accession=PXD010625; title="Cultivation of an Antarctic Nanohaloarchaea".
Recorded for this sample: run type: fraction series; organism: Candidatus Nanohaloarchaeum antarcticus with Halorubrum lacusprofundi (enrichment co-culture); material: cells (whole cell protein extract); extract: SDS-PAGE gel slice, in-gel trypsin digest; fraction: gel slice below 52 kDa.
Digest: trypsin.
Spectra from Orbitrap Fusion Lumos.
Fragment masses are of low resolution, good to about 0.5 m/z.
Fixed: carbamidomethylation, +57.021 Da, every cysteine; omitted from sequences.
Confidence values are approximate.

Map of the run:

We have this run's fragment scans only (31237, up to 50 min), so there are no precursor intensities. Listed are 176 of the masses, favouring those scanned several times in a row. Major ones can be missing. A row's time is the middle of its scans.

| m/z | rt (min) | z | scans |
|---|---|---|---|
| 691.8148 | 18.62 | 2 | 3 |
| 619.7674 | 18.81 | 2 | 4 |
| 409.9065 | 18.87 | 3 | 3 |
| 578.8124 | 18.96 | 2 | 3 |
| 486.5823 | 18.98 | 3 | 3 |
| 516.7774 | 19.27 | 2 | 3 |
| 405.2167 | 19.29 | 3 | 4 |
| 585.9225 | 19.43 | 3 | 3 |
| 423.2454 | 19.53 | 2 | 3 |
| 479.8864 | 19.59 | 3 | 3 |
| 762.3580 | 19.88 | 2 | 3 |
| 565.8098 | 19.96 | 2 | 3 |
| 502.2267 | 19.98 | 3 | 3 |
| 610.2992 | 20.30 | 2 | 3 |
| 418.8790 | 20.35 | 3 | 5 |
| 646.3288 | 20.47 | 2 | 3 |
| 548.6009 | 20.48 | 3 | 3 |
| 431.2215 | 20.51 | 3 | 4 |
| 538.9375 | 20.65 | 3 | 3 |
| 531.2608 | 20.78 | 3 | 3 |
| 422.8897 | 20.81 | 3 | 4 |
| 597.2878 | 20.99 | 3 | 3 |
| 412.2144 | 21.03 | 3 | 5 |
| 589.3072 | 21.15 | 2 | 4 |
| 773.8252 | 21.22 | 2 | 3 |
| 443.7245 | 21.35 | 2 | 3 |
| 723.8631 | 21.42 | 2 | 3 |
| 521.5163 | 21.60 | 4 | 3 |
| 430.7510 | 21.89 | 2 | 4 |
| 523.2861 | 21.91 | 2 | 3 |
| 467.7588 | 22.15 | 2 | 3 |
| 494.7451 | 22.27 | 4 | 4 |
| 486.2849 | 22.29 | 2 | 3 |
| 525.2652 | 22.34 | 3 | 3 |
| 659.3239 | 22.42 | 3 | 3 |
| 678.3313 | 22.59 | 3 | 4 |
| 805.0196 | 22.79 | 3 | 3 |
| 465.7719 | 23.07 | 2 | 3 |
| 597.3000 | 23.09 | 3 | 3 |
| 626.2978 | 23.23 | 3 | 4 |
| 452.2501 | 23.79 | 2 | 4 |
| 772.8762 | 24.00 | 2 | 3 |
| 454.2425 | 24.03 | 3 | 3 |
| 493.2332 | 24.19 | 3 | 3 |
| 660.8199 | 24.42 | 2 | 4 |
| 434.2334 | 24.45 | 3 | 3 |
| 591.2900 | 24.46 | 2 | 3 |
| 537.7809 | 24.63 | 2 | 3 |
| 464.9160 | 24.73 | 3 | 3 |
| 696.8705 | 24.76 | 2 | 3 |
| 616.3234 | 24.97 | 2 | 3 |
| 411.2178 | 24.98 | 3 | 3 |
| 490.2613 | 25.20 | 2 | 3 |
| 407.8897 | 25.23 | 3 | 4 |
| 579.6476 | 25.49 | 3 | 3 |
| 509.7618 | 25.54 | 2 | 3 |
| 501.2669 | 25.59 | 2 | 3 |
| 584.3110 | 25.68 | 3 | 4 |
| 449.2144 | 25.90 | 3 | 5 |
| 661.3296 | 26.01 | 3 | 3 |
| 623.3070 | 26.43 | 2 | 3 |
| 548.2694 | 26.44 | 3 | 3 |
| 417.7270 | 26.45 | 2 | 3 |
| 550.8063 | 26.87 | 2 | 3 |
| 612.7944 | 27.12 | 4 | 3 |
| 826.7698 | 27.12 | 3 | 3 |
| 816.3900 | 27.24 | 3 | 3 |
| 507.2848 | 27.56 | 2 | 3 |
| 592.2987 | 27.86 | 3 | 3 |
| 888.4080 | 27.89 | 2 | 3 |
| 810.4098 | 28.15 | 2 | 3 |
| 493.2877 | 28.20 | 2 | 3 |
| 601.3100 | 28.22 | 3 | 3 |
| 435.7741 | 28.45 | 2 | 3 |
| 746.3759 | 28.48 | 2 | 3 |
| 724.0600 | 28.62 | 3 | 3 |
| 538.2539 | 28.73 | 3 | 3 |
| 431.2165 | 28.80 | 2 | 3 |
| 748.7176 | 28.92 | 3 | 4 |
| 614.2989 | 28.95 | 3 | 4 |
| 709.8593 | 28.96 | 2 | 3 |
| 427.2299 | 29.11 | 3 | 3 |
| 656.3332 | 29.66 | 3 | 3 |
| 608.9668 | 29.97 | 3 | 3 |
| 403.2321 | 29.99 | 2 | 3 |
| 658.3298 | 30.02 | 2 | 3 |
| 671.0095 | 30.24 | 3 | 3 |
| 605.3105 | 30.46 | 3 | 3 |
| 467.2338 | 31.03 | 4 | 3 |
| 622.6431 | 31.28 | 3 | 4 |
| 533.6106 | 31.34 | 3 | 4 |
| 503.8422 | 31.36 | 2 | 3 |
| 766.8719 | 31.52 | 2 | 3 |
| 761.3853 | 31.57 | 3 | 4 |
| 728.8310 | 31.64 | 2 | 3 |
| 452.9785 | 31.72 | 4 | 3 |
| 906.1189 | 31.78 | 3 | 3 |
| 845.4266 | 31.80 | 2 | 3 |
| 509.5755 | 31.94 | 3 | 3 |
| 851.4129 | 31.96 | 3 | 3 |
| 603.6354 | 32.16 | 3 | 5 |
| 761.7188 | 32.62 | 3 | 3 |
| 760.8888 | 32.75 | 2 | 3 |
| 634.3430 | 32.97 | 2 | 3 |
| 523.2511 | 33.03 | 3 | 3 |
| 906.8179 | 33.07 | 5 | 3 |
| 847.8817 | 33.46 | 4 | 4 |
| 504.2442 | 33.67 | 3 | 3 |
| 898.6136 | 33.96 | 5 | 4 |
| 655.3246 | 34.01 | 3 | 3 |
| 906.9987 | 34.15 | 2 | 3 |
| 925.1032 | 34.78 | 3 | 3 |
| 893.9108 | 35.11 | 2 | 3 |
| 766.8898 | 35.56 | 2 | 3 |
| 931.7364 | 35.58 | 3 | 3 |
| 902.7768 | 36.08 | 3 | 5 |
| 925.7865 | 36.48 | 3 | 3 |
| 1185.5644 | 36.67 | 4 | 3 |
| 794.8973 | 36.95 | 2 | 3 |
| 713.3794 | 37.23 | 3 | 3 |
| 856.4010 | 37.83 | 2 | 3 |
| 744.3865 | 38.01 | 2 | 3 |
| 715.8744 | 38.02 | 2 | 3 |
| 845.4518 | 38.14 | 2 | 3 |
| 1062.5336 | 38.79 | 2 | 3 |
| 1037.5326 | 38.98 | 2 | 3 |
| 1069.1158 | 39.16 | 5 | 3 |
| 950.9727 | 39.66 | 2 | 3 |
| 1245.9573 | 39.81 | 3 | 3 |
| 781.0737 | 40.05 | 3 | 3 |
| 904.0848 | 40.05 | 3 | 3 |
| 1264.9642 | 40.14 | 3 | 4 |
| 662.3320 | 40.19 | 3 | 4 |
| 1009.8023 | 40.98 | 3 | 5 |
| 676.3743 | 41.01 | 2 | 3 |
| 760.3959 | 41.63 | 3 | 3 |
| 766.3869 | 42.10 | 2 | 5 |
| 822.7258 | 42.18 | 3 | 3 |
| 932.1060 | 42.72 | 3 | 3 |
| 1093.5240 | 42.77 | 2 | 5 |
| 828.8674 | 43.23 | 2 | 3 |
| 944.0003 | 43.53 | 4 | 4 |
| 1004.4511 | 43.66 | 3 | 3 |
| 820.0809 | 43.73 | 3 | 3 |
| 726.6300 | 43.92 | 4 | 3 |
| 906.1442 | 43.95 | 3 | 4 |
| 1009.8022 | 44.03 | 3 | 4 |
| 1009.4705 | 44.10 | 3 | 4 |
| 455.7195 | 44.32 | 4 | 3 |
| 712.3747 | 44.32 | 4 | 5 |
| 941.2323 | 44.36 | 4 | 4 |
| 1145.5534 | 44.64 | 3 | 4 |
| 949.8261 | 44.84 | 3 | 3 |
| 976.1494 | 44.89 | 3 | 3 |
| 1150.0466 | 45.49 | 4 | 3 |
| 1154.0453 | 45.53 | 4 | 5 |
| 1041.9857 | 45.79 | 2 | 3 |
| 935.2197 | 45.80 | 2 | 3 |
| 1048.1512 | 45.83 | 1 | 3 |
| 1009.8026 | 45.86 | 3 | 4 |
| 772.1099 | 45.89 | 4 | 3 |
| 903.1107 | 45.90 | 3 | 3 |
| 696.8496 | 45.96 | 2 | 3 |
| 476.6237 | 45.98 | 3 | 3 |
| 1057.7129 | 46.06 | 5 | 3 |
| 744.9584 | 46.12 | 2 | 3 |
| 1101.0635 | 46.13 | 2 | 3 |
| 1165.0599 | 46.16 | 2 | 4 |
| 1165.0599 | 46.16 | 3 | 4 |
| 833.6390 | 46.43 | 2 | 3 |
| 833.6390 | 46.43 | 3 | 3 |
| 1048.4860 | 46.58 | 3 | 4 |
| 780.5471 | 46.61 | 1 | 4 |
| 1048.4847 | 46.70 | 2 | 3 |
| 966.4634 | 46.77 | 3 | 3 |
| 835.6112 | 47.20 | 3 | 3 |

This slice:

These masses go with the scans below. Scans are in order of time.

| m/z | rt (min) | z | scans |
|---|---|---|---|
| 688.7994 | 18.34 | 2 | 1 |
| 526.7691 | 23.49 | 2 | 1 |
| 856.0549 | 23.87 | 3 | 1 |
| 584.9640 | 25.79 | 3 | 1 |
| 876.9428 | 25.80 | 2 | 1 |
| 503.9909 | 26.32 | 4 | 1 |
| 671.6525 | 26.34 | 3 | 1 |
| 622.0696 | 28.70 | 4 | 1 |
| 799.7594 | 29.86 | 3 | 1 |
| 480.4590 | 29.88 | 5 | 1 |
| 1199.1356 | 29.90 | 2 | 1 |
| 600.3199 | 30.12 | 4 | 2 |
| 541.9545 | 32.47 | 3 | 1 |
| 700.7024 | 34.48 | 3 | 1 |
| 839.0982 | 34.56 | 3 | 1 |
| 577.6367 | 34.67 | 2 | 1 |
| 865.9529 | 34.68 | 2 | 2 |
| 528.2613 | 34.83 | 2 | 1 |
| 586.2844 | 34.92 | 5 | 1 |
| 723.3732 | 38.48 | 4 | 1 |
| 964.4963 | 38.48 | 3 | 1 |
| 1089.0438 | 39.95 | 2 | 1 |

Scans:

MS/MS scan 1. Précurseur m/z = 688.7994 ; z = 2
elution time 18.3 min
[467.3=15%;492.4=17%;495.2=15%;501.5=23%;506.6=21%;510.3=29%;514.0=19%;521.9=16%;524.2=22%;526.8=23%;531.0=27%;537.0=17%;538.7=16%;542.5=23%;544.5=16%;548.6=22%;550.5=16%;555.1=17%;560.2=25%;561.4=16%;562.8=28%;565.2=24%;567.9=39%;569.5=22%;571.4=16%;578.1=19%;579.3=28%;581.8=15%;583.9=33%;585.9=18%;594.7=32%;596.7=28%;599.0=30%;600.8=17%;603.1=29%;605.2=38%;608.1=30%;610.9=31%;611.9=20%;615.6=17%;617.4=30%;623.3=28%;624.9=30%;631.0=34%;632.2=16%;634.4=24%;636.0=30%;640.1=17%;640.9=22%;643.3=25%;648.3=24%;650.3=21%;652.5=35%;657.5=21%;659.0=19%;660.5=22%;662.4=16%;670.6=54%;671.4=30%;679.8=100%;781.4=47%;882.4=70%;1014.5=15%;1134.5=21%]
Ion assignments: 781.4 (y7+); 882.4 (y8+ +T); 510.3 (y9++ +H); 1134.5 (y10+ +D); 567.9 (y10++); 495.2 (b4+); 1014.5 (b9+); 467.3 (a4+); 679.8 (p-H2O++)
What it could be:
1. LEDHTTSDDSTR (confidence 0.85)

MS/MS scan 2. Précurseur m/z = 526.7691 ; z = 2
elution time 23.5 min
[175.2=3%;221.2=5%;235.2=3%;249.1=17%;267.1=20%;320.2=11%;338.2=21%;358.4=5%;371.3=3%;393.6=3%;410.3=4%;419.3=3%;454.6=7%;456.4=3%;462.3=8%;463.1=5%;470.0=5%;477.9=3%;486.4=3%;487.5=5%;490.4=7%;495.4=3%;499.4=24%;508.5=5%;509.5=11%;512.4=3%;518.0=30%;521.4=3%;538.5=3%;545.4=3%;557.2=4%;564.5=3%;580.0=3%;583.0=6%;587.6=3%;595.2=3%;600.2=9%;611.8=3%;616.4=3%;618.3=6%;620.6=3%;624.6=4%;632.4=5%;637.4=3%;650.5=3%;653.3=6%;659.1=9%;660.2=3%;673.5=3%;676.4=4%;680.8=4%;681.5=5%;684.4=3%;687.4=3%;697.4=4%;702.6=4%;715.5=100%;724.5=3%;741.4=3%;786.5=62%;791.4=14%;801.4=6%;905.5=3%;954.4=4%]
Ion assignments: 175.2 (y1+ +R); 419.3 (y3+ +LM); 490.4 (y4+ +A); 715.5 (y6+ +PQ); 786.5 (y7+ +A); 267.1 (b2+ +EH); 338.2 (b3+ +A); 697.4 (y6-H2O+); 249.1 (b2-H2O+); 320.2 (b3-H2O+); 616.4 (b6-H2O+); 518.0 (p-H2O++)
What it could be:
1. EHAPQALMR (confidence 0.99)

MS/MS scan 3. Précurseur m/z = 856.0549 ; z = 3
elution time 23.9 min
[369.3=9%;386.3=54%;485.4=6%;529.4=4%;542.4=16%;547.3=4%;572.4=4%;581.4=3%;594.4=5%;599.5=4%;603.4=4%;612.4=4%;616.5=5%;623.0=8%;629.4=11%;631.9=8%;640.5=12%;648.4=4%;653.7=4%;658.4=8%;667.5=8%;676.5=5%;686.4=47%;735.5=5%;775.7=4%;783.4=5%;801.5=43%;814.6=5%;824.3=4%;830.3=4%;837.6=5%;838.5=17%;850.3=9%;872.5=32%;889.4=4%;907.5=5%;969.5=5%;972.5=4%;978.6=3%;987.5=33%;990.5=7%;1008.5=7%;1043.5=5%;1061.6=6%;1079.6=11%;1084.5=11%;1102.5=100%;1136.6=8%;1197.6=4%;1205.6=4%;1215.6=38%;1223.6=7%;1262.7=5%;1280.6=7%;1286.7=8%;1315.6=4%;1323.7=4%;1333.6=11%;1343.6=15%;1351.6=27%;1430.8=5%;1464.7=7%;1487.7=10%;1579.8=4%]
Ion assignments: 386.3 (y3+ +PNR); 485.4 (y4+ +V); 542.4 (y5+ +G); 629.4 (y6+ +S); 686.4 (y7+ +G); 801.5 (y8+ +D); 872.5 (y9+ +A); 987.5 (y10+ +D); 1102.5 (y11+ +D); 1215.6 (y12+ +I); 1286.7 (y13+ +A); 1343.6 (y14+ +G); 1430.8 (y15+ +S); 1487.7 (y16+ +G); 547.3 (b5+); 648.4 (b6+ +T); 1008.5 (b10+); 1079.6 (b11+ +A); 1136.6 (b12+ +G); 1223.6 (b13+ +S); 1280.6 (b14+ +G); 1351.6 (b15+ +A); 676.5 (b15++); 1464.7 (b16+ +I); 1579.8 (b17+ +D); 369.3 (y3-NH3+); 783.4 (y8-H2O+); 1084.5 (y11-H2O+); 1197.6 (y12-H2O+); 529.4 (b5-H2O+); 889.4 (b9-H2O+); 990.5 (b10-H2O+); 1205.6 (b13-H2O+); 603.4 (b13-H2O++); 1262.7 (b14-H2O+); 631.9 (b14-H2O++); 1333.6 (b15-H2O+)
What it could be:
1. TKDTTTSDGTAGSGAIDDADGSGVPNR (confidence 0.99)

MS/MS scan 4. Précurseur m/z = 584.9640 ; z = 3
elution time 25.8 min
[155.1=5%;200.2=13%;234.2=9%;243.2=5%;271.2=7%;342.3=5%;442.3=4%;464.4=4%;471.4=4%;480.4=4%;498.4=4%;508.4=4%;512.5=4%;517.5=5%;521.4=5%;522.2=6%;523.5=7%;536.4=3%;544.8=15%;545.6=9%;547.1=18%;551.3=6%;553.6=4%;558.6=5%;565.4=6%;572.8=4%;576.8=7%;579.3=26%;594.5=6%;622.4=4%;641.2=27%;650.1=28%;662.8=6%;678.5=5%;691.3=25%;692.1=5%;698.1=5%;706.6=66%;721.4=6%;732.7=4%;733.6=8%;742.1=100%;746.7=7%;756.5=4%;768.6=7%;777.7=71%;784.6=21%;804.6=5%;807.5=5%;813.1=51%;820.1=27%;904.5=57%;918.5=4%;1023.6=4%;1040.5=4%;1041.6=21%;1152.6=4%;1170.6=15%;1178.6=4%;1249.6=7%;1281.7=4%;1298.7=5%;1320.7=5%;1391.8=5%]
Ion assignments: 234.2 (y2+ +SK); 464.4 (y4+ +TE); 678.5 (y6+ +IT); 807.5 (y7+ +E); 904.5 (y8+ +P); 1041.6 (y9+ +H); 521.4 (y9++); 1170.6 (y10+ +E); 1298.7 (y11+ +Q); 650.1 (y11++); 706.6 (y12++ +L); 742.1 (y13++ +A); 777.7 (y14++ +A); 813.1 (y15++ +A); 200.2 (b3+ +GAA); 271.2 (b4+ +A); 342.3 (b5+ +A); 1023.6 (y9-H2O+); 1152.6 (y10-H2O+); 576.8 (y10-H2O++); 1281.7 (y11-NH3+); 243.2 (a4+); 641.2 (y11-H2O++ or y11-NH3++); 579.3 (p-H2O+++)
What it could be:
1. GAAAALQEHPEITTESK (confidence 0.99)

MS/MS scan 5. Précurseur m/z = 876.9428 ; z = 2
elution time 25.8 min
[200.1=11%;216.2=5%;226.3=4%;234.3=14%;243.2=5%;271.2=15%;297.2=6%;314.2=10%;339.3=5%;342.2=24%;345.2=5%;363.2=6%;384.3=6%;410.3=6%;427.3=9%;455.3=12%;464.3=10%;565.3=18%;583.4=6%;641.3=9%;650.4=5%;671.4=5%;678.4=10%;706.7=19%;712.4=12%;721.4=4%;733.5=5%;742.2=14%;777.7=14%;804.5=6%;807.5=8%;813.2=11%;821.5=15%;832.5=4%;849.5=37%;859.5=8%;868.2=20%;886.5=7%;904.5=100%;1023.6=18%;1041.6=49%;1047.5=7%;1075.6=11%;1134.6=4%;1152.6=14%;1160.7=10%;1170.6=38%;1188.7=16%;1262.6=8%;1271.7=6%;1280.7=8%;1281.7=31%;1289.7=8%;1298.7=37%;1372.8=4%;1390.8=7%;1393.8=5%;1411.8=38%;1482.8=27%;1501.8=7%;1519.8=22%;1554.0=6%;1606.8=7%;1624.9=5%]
The same neutral mass as scan 4, at another charge and at about the same time. Recurring here: scan 4's y8+, y9+, y10+, y11+, y12++, y13++, y14++ and y15++.
Ion assignments: 234.3 (y2+ +SK); 363.2 (y3+ +E); 464.3 (y4+ +T); 678.4 (y6+ +IT); 807.5 (y7+ +E); 904.5 (y8+ +P); 1041.6 (y9+ +H); 1170.6 (y10+ +E); 1298.7 (y11+ +Q); 1411.8 (y12+ +L); 706.7 (y12++); 1482.8 (y13+ +A); 742.2 (y13++); 1554.0 (y14+ +A); 777.7 (y14++); 1624.9 (y15+ +A); 813.2 (y15++); 200.1 (b3+ +GAA); 271.2 (b4+ +A); 342.2 (b5+ +A); 455.3 (b6+ +L); 583.4 (b7+ +Q); 712.4 (b8+ +E); 849.5 (b9+ +H); 1075.6 (b11+ +PE); 1188.7 (b12+ +I); 1289.7 (b13+ +T); 1390.8 (b14+ +T); 1519.8 (b15+ +E); 216.2 (y2-H2O+); 345.2 (y3-H2O+); 886.5 (y8-H2O+); 1023.6 (y9-H2O+); 1152.6 (y10-H2O+); 1280.7 (y11-H2O+); 1281.7 (y11-NH3+); 1393.8 (y12-H2O+); 832.5 (b9-NH3+); 1271.7 (b13-H2O+); 1372.8 (b14-H2O+); 1501.8 (b15-H2O+); 243.2 (a4+); 314.2 (a5+); 427.3 (a6+); 821.5 (a9+); 1047.5 (a11+); 1160.7 (a12+); 565.3 (y5+ or b7-H2O+); 868.2 (p-H2O++)
What it could be:
1. GAAAALQEHPEITTESK (confidence 0.99)

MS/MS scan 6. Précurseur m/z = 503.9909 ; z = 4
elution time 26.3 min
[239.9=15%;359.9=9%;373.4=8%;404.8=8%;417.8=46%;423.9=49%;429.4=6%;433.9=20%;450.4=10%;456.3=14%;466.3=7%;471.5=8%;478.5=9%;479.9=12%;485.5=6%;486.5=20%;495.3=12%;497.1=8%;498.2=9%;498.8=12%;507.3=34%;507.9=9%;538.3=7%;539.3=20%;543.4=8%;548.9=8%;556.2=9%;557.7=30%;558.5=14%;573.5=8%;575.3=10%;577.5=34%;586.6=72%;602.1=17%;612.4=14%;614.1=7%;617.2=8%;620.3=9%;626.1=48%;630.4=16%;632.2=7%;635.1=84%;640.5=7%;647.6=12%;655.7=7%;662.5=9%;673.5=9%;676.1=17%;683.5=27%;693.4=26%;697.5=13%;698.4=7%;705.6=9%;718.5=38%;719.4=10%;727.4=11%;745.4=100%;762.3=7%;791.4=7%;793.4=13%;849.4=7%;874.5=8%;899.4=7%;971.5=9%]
Ion assignments: 478.5 (y3+ +FRR); 239.9 (y3++); 433.9 (y7++); 507.3 (y8++ +F); 586.6 (y10++ +GT); 635.1 (y11++ +P); 423.9 (y11+++); 456.3 (b4+); 543.4 (b5+ +S); 630.4 (b6+ +S); 745.4 (b7+ +D); 373.4 (b7++); 899.4 (b9+ +PG); 450.4 (b9++); 575.3 (y4-H2O+); 762.3 (y6-NH3+); 849.4 (y7-NH3+); 548.9 (y9-H2O++); 577.5 (y10-H2O++); 612.4 (b6-H2O+)
What it could be:
1. GLRESSDPGTFSGEDFRR (confidence 0.99)

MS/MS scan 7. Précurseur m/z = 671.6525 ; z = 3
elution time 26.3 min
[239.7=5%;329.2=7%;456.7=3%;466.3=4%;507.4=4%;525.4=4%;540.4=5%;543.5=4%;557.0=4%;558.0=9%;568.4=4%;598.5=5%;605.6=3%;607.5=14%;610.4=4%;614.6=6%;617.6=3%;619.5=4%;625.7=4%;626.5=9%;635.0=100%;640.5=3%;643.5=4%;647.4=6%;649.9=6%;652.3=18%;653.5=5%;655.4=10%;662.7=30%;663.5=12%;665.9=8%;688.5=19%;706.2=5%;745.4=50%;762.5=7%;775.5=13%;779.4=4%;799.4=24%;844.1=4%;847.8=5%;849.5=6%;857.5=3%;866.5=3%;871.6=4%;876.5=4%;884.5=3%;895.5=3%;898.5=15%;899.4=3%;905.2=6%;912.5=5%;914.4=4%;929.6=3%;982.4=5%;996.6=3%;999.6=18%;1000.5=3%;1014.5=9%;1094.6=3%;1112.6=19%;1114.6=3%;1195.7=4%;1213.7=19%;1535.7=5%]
Same neutral mass as scan 6, in a different charge state and at about the same time. Recurring here: that scan's b5+, b7+, y3++, y8++ and y11++.
Ion assignments: 239.7 (y3++ +FRR); 866.5 (y7+); 507.4 (y8++ +F); 1114.6 (y9+ +T); 558.0 (y9++); 635.0 (y11++ +PG); 844.1 (y15++); 543.5 (b5+); 745.4 (b7+ +SD); 1535.7 (b15+); 849.5 (y7-NH3+); 665.9 (p-H2O+++)
What it could be:
1. GLRESSDPGTFSGEDFRR (confidence 0.99)

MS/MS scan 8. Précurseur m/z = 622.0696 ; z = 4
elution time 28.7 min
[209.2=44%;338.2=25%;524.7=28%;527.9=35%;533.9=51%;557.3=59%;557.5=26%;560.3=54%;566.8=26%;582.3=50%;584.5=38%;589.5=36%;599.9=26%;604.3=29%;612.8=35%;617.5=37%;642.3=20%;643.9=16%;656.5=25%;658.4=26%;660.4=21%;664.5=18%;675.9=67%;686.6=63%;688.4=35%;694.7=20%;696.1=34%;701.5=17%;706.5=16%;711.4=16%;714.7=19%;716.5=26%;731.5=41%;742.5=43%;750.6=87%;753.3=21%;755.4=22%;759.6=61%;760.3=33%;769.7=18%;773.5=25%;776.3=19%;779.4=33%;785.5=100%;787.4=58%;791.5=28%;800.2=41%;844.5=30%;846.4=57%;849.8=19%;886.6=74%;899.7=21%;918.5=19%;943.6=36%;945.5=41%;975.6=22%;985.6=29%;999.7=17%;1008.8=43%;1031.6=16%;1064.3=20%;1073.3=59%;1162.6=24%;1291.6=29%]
Ion assignments: 560.3 (y5+); 688.4 (y6+ +K); 787.4 (y7+ +V); 886.6 (y8+ +V); 985.6 (y9+ +V); 557.5 (y10++ +K); 1008.8 (y18++); 716.5 (y19+++ +M); 759.6 (y20+++ +E); 209.2 (b2+ +AH); 338.2 (b3+ +E); 582.3 (b5+ +MI); 711.4 (b6+ +E); 584.5 (b10++); 686.6 (b12++ +FG); 750.6 (b13++ +K); 800.2 (b14++ +V); 533.9 (b14+++); 849.8 (b15++ +V); 566.8 (b15+++); 599.9 (b16+++ +V); 785.5 (b21+++); 999.7 (y18-H2O++); 617.5 (p-H2O++++)
What it could be:
1. AHEMIENREGFGKVVVKPDSEL with an M+1 precursor (confidence 0.95)

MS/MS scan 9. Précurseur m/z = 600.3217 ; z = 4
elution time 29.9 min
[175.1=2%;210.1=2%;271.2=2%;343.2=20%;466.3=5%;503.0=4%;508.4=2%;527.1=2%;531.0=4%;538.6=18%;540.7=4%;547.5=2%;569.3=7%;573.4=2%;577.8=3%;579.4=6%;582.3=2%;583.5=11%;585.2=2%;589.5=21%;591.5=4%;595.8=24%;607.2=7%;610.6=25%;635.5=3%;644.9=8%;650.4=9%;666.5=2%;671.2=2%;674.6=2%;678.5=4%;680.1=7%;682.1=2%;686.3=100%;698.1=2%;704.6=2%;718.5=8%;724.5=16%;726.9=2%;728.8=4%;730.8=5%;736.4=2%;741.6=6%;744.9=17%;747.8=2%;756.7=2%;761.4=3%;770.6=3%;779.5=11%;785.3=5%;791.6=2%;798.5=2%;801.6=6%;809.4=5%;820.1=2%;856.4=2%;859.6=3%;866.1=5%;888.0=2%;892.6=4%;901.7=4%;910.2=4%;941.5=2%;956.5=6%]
Ion assignments: 175.1 (y1+ +R); 466.3 (y3+ +QY); 579.4 (y4+ +I); 650.4 (y5+ +A); 779.5 (y6+ +E); 892.6 (y7+ +I); 538.6 (y13+++); 610.6 (y15+++ +TD); 724.5 (y18+++ +DPE); 343.2 (b3+ +ARD); 569.3 (b5+ +PE); 785.3 (b7+ +TD); 583.5 (b15+++); 910.2 (b16++ +A); 761.4 (y6-H2O+); 595.8 (p-H2O++++)
What it could be:
1. ARDPETDRPRPTLIEAIQYR with an M+1 precursor (confidence 0.99)

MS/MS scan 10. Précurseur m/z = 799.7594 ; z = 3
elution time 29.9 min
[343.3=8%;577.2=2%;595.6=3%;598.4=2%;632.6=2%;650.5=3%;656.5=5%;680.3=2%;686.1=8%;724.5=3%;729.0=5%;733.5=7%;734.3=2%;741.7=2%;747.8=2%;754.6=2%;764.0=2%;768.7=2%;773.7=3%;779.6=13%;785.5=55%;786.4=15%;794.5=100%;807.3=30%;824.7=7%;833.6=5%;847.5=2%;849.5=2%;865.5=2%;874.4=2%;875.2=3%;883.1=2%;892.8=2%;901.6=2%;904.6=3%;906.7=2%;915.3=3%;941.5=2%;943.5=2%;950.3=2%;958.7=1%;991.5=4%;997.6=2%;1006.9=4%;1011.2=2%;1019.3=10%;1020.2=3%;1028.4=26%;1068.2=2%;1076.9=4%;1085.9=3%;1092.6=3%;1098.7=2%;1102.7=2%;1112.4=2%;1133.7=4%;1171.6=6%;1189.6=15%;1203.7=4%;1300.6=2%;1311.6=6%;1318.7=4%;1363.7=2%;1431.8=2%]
Ion assignments: 650.5 (y5+); 779.6 (y6+ +E); 1203.7 (y10+); 729.0 (y12++ +PR); 807.3 (y13++ +R); 915.3 (y15++ +TD); 1028.4 (y17++ +PE); 1085.9 (y18++ +D); 343.3 (b3+ +ARD); 785.5 (b7+); 1112.4 (b19++); 1019.3 (y17-H2O++); 786.4 (b7+ 13C)
What it could be:
1. ARDPETDRPRPTLIEAIQYR (confidence 0.99)

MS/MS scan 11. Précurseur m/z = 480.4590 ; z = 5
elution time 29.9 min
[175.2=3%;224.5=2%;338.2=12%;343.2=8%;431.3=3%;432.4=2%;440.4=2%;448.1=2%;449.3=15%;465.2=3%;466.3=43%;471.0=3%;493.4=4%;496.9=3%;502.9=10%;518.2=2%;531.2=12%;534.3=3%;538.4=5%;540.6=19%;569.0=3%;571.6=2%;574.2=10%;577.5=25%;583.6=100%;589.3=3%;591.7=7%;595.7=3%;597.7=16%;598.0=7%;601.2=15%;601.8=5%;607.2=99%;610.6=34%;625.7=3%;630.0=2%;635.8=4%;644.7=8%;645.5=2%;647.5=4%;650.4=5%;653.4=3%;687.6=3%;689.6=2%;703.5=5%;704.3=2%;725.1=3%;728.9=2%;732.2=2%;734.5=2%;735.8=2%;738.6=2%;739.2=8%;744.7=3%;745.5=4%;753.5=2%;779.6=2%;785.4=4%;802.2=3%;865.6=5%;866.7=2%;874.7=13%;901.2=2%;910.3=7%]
Ion assignments: 175.2 (y1+ +R); 338.2 (y2+ +Y); 466.3 (y3+ +Q); 650.4 (y5+ +AI); 728.9 (y12++); 610.6 (y15+++ +TDR); 343.2 (b3+ +ARD); 440.4 (b4+ +P); 785.4 (b7+ +ETD); 597.7 (b10++ +RPR); 753.5 (b13++ +PTL); 502.9 (b13+++); 540.6 (b14+++ +I); 874.7 (b15++ +E); 583.6 (b15+++); 607.2 (b16+++ +A); 449.3 (y3-NH3+)
What it could be:
1. ARDPETDRPRPTLIEAIQYR with an M+1 precursor (confidence 0.99)

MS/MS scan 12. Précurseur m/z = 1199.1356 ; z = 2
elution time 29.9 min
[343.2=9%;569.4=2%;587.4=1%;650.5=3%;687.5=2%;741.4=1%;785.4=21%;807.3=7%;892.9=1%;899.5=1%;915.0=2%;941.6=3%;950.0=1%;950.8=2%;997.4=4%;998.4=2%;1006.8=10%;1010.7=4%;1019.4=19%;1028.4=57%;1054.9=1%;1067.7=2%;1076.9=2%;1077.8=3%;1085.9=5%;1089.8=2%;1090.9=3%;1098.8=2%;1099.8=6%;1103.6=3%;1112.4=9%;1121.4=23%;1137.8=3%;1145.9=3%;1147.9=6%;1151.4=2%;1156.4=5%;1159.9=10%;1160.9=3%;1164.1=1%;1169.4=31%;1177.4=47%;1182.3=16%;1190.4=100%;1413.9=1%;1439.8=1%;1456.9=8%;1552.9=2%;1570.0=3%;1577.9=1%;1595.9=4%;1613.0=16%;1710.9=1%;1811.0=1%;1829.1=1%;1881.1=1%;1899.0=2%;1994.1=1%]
Same neutral mass as scan 10, in a different charge state and at about the same time. The peaks in common include scan 10's b3+, b7+, b19++, y5+, y13++, y17++ and y18++.
Ion assignments: 650.5 (y5+); 1456.9 (y12+); 1613.0 (y13+ +R); 807.3 (y13++); 1028.4 (y17++); 1085.9 (y18++ +D); 343.2 (b3+ +ARD); 569.4 (b5+ +PE); 785.4 (b7+ +TD); 941.6 (b8+ +R); 1112.4 (b19++); 1595.9 (y13-NH3+); 1811.0 (y15-H2O+); 1019.4 (y17-H2O++); 1010.7 (a9+); 1190.4 (p-H2O++)
What it could be:
1. ARDPETDRPRPTLIEAIQYR (confidence 0.90)

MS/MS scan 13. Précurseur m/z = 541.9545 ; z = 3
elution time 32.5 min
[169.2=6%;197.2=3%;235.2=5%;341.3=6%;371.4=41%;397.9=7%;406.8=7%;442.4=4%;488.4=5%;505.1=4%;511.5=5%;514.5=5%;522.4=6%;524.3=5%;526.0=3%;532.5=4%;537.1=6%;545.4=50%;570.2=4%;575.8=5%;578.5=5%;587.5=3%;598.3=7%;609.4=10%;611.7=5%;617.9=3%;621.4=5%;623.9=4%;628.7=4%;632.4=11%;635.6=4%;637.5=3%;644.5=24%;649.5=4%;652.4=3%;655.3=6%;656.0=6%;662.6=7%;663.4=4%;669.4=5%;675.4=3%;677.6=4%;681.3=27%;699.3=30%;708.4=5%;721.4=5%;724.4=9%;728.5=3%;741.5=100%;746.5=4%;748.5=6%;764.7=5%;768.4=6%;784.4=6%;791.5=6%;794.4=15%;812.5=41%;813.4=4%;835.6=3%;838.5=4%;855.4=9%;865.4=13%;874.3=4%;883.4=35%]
Ion assignments: no assignments
What it could be: unknown

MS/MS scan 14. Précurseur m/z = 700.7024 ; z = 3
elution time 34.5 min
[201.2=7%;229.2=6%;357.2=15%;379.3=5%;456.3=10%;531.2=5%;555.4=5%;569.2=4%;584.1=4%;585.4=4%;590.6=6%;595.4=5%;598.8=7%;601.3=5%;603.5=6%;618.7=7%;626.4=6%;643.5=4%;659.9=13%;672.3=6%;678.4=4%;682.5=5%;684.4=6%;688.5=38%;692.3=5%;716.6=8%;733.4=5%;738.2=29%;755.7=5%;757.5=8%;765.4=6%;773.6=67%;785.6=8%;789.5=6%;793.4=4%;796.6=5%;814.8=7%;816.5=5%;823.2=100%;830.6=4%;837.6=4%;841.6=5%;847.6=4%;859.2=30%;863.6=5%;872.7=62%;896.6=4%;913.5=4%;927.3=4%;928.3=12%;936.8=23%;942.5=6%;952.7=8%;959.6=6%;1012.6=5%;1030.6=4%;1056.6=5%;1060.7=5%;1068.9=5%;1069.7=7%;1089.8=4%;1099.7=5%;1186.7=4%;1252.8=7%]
Ion assignments: 757.5 (y6+); 959.6 (y8+ +SD); 1060.7 (y9+ +T); 595.4 (y10++ +E); 659.9 (y11++ +E); 688.5 (y12++ +G); 738.2 (y13++ +V); 773.6 (y14++ +A); 823.2 (y15++ +V); 936.8 (y17++ +QV); 357.2 (b3+ +DLQ); 555.4 (b5+ +VV); 672.3 (b13++); 928.3 (b17++); 942.5 (y8-NH3+); 201.2 (a2+); 456.3 (b4+ or b9++); 872.7 (y16++ or y7+)
What it could be:
1. DLQVVAVGEETSDLREIAR (confidence 0.99)

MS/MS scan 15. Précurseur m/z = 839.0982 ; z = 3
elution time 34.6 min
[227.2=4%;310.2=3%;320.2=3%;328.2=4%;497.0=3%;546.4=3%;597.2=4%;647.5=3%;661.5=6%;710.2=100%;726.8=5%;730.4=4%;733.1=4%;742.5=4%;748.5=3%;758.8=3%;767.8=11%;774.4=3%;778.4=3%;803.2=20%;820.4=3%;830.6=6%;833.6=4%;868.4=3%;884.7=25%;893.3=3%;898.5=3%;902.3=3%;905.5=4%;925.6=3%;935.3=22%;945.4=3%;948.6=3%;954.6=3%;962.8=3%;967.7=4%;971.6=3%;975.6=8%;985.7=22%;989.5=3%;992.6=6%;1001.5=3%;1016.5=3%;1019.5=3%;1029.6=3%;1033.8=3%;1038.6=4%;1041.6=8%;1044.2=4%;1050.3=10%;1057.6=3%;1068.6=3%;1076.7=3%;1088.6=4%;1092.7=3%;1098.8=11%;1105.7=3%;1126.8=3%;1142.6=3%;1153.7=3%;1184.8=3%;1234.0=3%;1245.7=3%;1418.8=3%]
Ion assignments: 992.6 (y9+); 661.5 (y12++ +ETV); 1418.8 (y13+ +P); 710.2 (y13++); 767.8 (y14++ +D); 803.2 (y15++ +A); 884.7 (y16++ +Y); 935.3 (y17++ +T); 985.7 (y18++ +T); 1050.3 (y19++ +E); 1098.8 (y20++ +P); 1184.8 (y22++ +GD); 320.2 (b3+ +FGD); 647.5 (b6+ +PET); 748.5 (b7+ +T); 328.2 (y3-NH3+); 975.6 (y9-NH3+); 893.3 (b8-H2O+)
What it could be:
1. FGDPETTYADPETVPIALRPAVR (confidence 0.99)

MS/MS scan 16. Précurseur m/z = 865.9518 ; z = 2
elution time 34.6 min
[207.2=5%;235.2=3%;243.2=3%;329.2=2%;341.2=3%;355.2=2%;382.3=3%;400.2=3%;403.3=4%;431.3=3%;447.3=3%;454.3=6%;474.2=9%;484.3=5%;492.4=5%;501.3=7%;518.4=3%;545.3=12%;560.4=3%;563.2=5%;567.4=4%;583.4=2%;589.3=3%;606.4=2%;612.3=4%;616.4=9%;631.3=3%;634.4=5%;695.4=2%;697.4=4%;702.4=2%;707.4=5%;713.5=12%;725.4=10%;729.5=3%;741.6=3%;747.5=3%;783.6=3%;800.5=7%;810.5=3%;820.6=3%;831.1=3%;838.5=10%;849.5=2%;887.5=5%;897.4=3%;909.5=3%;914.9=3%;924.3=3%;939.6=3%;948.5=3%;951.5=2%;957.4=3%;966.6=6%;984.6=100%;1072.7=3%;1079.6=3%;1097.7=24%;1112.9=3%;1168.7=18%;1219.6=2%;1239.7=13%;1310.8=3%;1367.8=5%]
Ion assignments: 501.3 (y4+); 713.5 (y6+ +PD); 800.5 (y7+ +S); 887.5 (y8+ +S); 984.6 (y9+ +P); 1097.7 (y10+ +L); 1168.7 (y11+ +A); 1239.7 (y12+ +A); 1310.8 (y13+ +A); 1367.8 (y14+ +G); 235.2 (b2+ +SF); 563.2 (b6+); 634.4 (b7+ +A); 747.5 (b8+ +L); 243.2 (y2-NH3+); 695.4 (y6-H2O+); 966.6 (y9-H2O+); 1079.6 (y10-H2O+); 403.3 (b4-H2O+); 474.2 (b5-H2O+); 545.3 (b6-H2O+); 729.5 (b8-H2O+); 207.2 (a2+); 606.4 (a7+); 616.4 (b7-H2O+ or y5+)
What it could be:
1. SFEGAAALPSSPDQLIK (confidence 0.99)

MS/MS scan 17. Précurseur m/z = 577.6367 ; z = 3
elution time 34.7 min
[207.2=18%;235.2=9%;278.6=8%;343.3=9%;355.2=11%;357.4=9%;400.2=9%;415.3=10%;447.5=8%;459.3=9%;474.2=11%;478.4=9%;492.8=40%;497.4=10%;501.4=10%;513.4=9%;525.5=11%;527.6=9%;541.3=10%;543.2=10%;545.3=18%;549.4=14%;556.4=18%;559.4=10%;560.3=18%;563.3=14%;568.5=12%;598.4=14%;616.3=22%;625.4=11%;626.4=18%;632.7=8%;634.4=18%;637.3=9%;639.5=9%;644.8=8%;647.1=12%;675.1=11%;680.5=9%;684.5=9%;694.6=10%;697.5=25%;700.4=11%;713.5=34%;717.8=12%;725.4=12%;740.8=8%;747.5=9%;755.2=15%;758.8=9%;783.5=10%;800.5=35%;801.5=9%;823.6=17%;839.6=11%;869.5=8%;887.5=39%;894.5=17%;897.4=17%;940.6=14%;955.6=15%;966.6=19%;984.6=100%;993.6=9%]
The same neutral mass as scan 16, at another charge and at about the same time. Shared peaks include scan 16's b6+, b7+, b8+, y4+, y6+, y7+, y8+ and y9+.
Ion assignments: 501.4 (y4+); 713.5 (y6+ +PD); 357.4 (y6++); 800.5 (y7+ +S); 887.5 (y8+ +S); 984.6 (y9+ +P); 492.8 (y9++); 684.5 (y14++); 235.2 (b2+ +SF); 563.3 (b6+); 634.4 (b7+ +A); 747.5 (b8+ +L); 598.4 (y5-H2O+); 783.5 (y7-NH3+); 474.2 (b5-H2O+); 545.3 (b6-H2O+); 207.2 (a2+); 549.4 (y10++ or b12-H2O++); 616.3 (y5+ or b7-H2O+); 801.5 (y7+ 13C)
What it could be:
1. SFEGAAALPSSPDQLIK (confidence 0.99)

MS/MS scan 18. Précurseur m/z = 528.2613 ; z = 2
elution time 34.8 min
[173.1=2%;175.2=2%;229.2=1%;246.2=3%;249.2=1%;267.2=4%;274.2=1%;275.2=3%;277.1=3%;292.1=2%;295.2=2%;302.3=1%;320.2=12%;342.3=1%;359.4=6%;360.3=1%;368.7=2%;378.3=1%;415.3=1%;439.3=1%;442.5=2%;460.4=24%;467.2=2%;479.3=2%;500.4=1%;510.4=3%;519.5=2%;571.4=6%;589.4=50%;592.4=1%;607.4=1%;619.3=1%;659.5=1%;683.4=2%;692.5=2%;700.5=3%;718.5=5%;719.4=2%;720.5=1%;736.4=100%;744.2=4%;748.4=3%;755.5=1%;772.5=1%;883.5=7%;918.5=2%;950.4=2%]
Ion assignments: 175.2 (y1+ +R); 246.2 (y2+ +A); 359.4 (y3+ +I); 460.4 (y4+ +T); 589.4 (y5+ +E); 736.4 (y6+ +F); 368.7 (y6++); 883.5 (y7+ +F); 320.2 (b3+ +DGF); 467.2 (b4+ +F); 571.4 (y5-H2O+); 718.5 (y6-H2O+); 292.1 (a3+); 519.5 (p-H2O++); 360.3 (y3+ 13C)
What it could be:
1. DGFFETIAR (confidence 0.99)

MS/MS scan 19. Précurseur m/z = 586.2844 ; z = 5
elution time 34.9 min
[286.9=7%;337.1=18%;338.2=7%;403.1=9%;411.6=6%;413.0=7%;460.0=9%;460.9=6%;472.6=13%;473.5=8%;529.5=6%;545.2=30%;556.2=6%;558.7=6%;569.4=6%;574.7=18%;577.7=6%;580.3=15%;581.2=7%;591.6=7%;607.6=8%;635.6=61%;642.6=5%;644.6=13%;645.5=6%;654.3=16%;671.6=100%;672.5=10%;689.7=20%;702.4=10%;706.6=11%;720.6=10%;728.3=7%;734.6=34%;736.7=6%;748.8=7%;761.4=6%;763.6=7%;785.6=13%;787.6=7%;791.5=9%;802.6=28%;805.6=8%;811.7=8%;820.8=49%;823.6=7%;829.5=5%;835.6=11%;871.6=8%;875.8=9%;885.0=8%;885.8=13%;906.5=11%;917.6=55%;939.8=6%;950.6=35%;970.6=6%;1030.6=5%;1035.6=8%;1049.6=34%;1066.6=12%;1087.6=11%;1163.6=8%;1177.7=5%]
Ion assignments: no assignments
What it could be: none found

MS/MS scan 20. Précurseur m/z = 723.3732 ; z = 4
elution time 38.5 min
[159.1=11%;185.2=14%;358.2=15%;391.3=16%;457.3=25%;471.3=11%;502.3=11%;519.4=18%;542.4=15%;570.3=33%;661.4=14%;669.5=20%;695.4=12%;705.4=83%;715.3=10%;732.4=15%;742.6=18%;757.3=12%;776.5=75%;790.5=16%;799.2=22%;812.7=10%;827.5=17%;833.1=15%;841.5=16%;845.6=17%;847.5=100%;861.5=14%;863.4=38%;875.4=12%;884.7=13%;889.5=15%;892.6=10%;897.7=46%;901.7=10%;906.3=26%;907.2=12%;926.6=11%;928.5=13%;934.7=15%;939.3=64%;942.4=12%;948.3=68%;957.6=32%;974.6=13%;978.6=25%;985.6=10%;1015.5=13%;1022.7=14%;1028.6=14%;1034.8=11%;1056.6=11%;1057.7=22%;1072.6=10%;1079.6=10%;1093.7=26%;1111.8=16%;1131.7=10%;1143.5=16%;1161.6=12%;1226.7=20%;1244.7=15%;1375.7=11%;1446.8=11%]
Ion assignments: 391.3 (y3+ +LMK); 519.4 (y4+ +Q); 705.4 (y5+ +W); 776.5 (y6+ +A); 847.5 (y7+ +A); 978.6 (y8+ +M); 1079.6 (y9+ +T); 1111.8 (y20++); 457.3 (b4+); 669.5 (b6+ +LV); 942.4 (b9+ +SEG); 742.6 (b13++); 799.2 (b14++ +L); 827.5 (b15++ +G); 863.4 (b16++ +A); 1022.7 (b19++ +STM); 1093.7 (b21++ +AA); 502.3 (y4-NH3+); 845.6 (y15-H2O++); 897.7 (b17-H2O++); 948.3 (b18-H2O++); 185.2 (a2+); 542.4 (a5+); 570.3 (b5+ or y15+++); 159.1 (immonium W)
What it could be:
1. VLDELVSEGKIHYLGASTMAAWQLMK (confidence 0.99)

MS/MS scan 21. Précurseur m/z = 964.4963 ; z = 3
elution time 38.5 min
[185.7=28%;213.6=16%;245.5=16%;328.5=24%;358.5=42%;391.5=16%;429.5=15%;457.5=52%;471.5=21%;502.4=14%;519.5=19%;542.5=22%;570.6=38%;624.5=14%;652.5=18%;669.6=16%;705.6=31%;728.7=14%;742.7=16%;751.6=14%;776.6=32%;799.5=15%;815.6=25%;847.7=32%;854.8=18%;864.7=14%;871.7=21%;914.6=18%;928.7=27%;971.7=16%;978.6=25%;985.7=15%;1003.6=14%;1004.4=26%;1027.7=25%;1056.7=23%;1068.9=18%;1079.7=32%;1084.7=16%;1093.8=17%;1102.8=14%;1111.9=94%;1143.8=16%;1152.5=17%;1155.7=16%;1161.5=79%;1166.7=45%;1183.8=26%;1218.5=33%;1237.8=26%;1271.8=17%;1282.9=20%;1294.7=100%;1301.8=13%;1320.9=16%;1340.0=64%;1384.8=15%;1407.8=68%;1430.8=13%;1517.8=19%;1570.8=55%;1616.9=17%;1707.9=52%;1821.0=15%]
Ion assignments: 391.5 (y3+ +LMK); 519.5 (y4+ +Q); 705.6 (y5+ +W); 776.6 (y6+ +A); 847.7 (y7+ +A); 978.6 (y8+ +M); 1079.7 (y9+ +T); 1166.7 (y10+ +S); 1237.8 (y11+ +A); 1294.7 (y12+ +G); 1407.8 (y13+ +L); 1570.8 (y14+ +Y); 1707.9 (y15+ +H); 854.8 (y15++); 1821.0 (y16+ +I); 1003.6 (y18++ +GK); 1111.9 (y20++ +SE); 1161.5 (y21++ +V); 1340.0 (y24++ +DEL); 328.5 (b3+ +VLD); 457.5 (b4+ +E); 570.6 (b5+ +L); 669.6 (b6+ +V); 1183.8 (b11+); 1320.9 (b12+ +H); 742.7 (b13++ +Y); 1093.8 (b21++); 502.4 (y4-NH3+); 1102.8 (y20-H2O++); 1084.7 (b21-H2O++); 542.5 (a5+); 914.6 (a9+); 1155.7 (a11+)
What it could be:
1. VLDELVSEGKIHYLGASTMAAWQLMK with an M+1 precursor (confidence 0.99)

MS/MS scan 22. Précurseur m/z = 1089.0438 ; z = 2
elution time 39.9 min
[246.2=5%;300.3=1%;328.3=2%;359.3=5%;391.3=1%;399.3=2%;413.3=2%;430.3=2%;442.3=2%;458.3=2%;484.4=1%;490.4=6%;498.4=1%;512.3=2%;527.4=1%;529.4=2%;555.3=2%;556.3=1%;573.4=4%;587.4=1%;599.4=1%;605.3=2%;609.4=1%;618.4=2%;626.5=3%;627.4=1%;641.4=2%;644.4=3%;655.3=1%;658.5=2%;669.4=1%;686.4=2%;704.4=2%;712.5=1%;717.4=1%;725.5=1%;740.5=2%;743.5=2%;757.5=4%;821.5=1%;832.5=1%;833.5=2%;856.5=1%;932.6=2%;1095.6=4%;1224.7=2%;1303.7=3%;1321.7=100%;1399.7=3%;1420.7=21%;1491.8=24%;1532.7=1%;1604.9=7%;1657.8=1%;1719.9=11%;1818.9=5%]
Ion assignments: 391.3 (y3+ +SER); 490.4 (y4+ +V); 605.3 (y5+ +D); 704.4 (y6+ +V); 833.5 (y7+ +E); 932.6 (y8+ +V); 1095.6 (y9+ +Y); 1321.7 (y11+ +PE); 1420.7 (y12+ +V); 1491.8 (y13+ +A); 1604.9 (y14+ +I); 1719.9 (y15+ +D); 1818.9 (y16+ +V); 246.2 (b2+ +MN); 359.3 (b3+ +I); 458.3 (b4+ +V); 573.4 (b5+ +D); 757.5 (b7+ +IA); 856.5 (b8+ +V); 1303.7 (y11-H2O+); 555.3 (b5-H2O+); 669.4 (b6-NH3+); 740.5 (b7-NH3+)
What it could be:
1. MNIVDIAVPEYVEVDVSER (confidence 0.99)

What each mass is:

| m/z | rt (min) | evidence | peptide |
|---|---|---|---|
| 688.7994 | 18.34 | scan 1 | LEDHTTSDDSTR |
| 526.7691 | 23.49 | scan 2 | EHAPQALMR |
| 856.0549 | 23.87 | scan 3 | TKDTTTSDGTAGSGAIDDADGSGVPNR |
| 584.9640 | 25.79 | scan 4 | GAAAALQEHPEITTESK |
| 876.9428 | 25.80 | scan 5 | GAAAALQEHPEITTESK |
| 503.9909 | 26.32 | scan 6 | GLRESSDPGTFSGEDFRR |
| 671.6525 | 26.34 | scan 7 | GLRESSDPGTFSGEDFRR |
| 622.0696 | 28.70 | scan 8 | AHEMIENREGFGKVVVKPDSEL with an M+1 precursor |
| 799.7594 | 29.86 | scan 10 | ARDPETDRPRPTLIEAIQYR |
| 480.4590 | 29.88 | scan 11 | ARDPETDRPRPTLIEAIQYR with an M+1 precursor |
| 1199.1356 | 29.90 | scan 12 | ARDPETDRPRPTLIEAIQYR |
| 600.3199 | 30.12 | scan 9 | ARDPETDRPRPTLIEAIQYR with an M+1 precursor |
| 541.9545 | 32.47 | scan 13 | not assigned |
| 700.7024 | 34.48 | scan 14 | DLQVVAVGEETSDLREIAR |
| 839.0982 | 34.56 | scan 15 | FGDPETTYADPETVPIALRPAVR |
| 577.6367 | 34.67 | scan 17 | SFEGAAALPSSPDQLIK |
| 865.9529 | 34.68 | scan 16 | SFEGAAALPSSPDQLIK |
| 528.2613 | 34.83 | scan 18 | DGFFETIAR |
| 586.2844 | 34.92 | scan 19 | not assigned |
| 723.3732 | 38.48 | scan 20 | VLDELVSEGKIHYLGASTMAAWQLMK |
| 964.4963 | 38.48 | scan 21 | VLDELVSEGKIHYLGASTMAAWQLMK with an M+1 precursor |
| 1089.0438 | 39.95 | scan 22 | MNIVDIAVPEYVEVDVSER |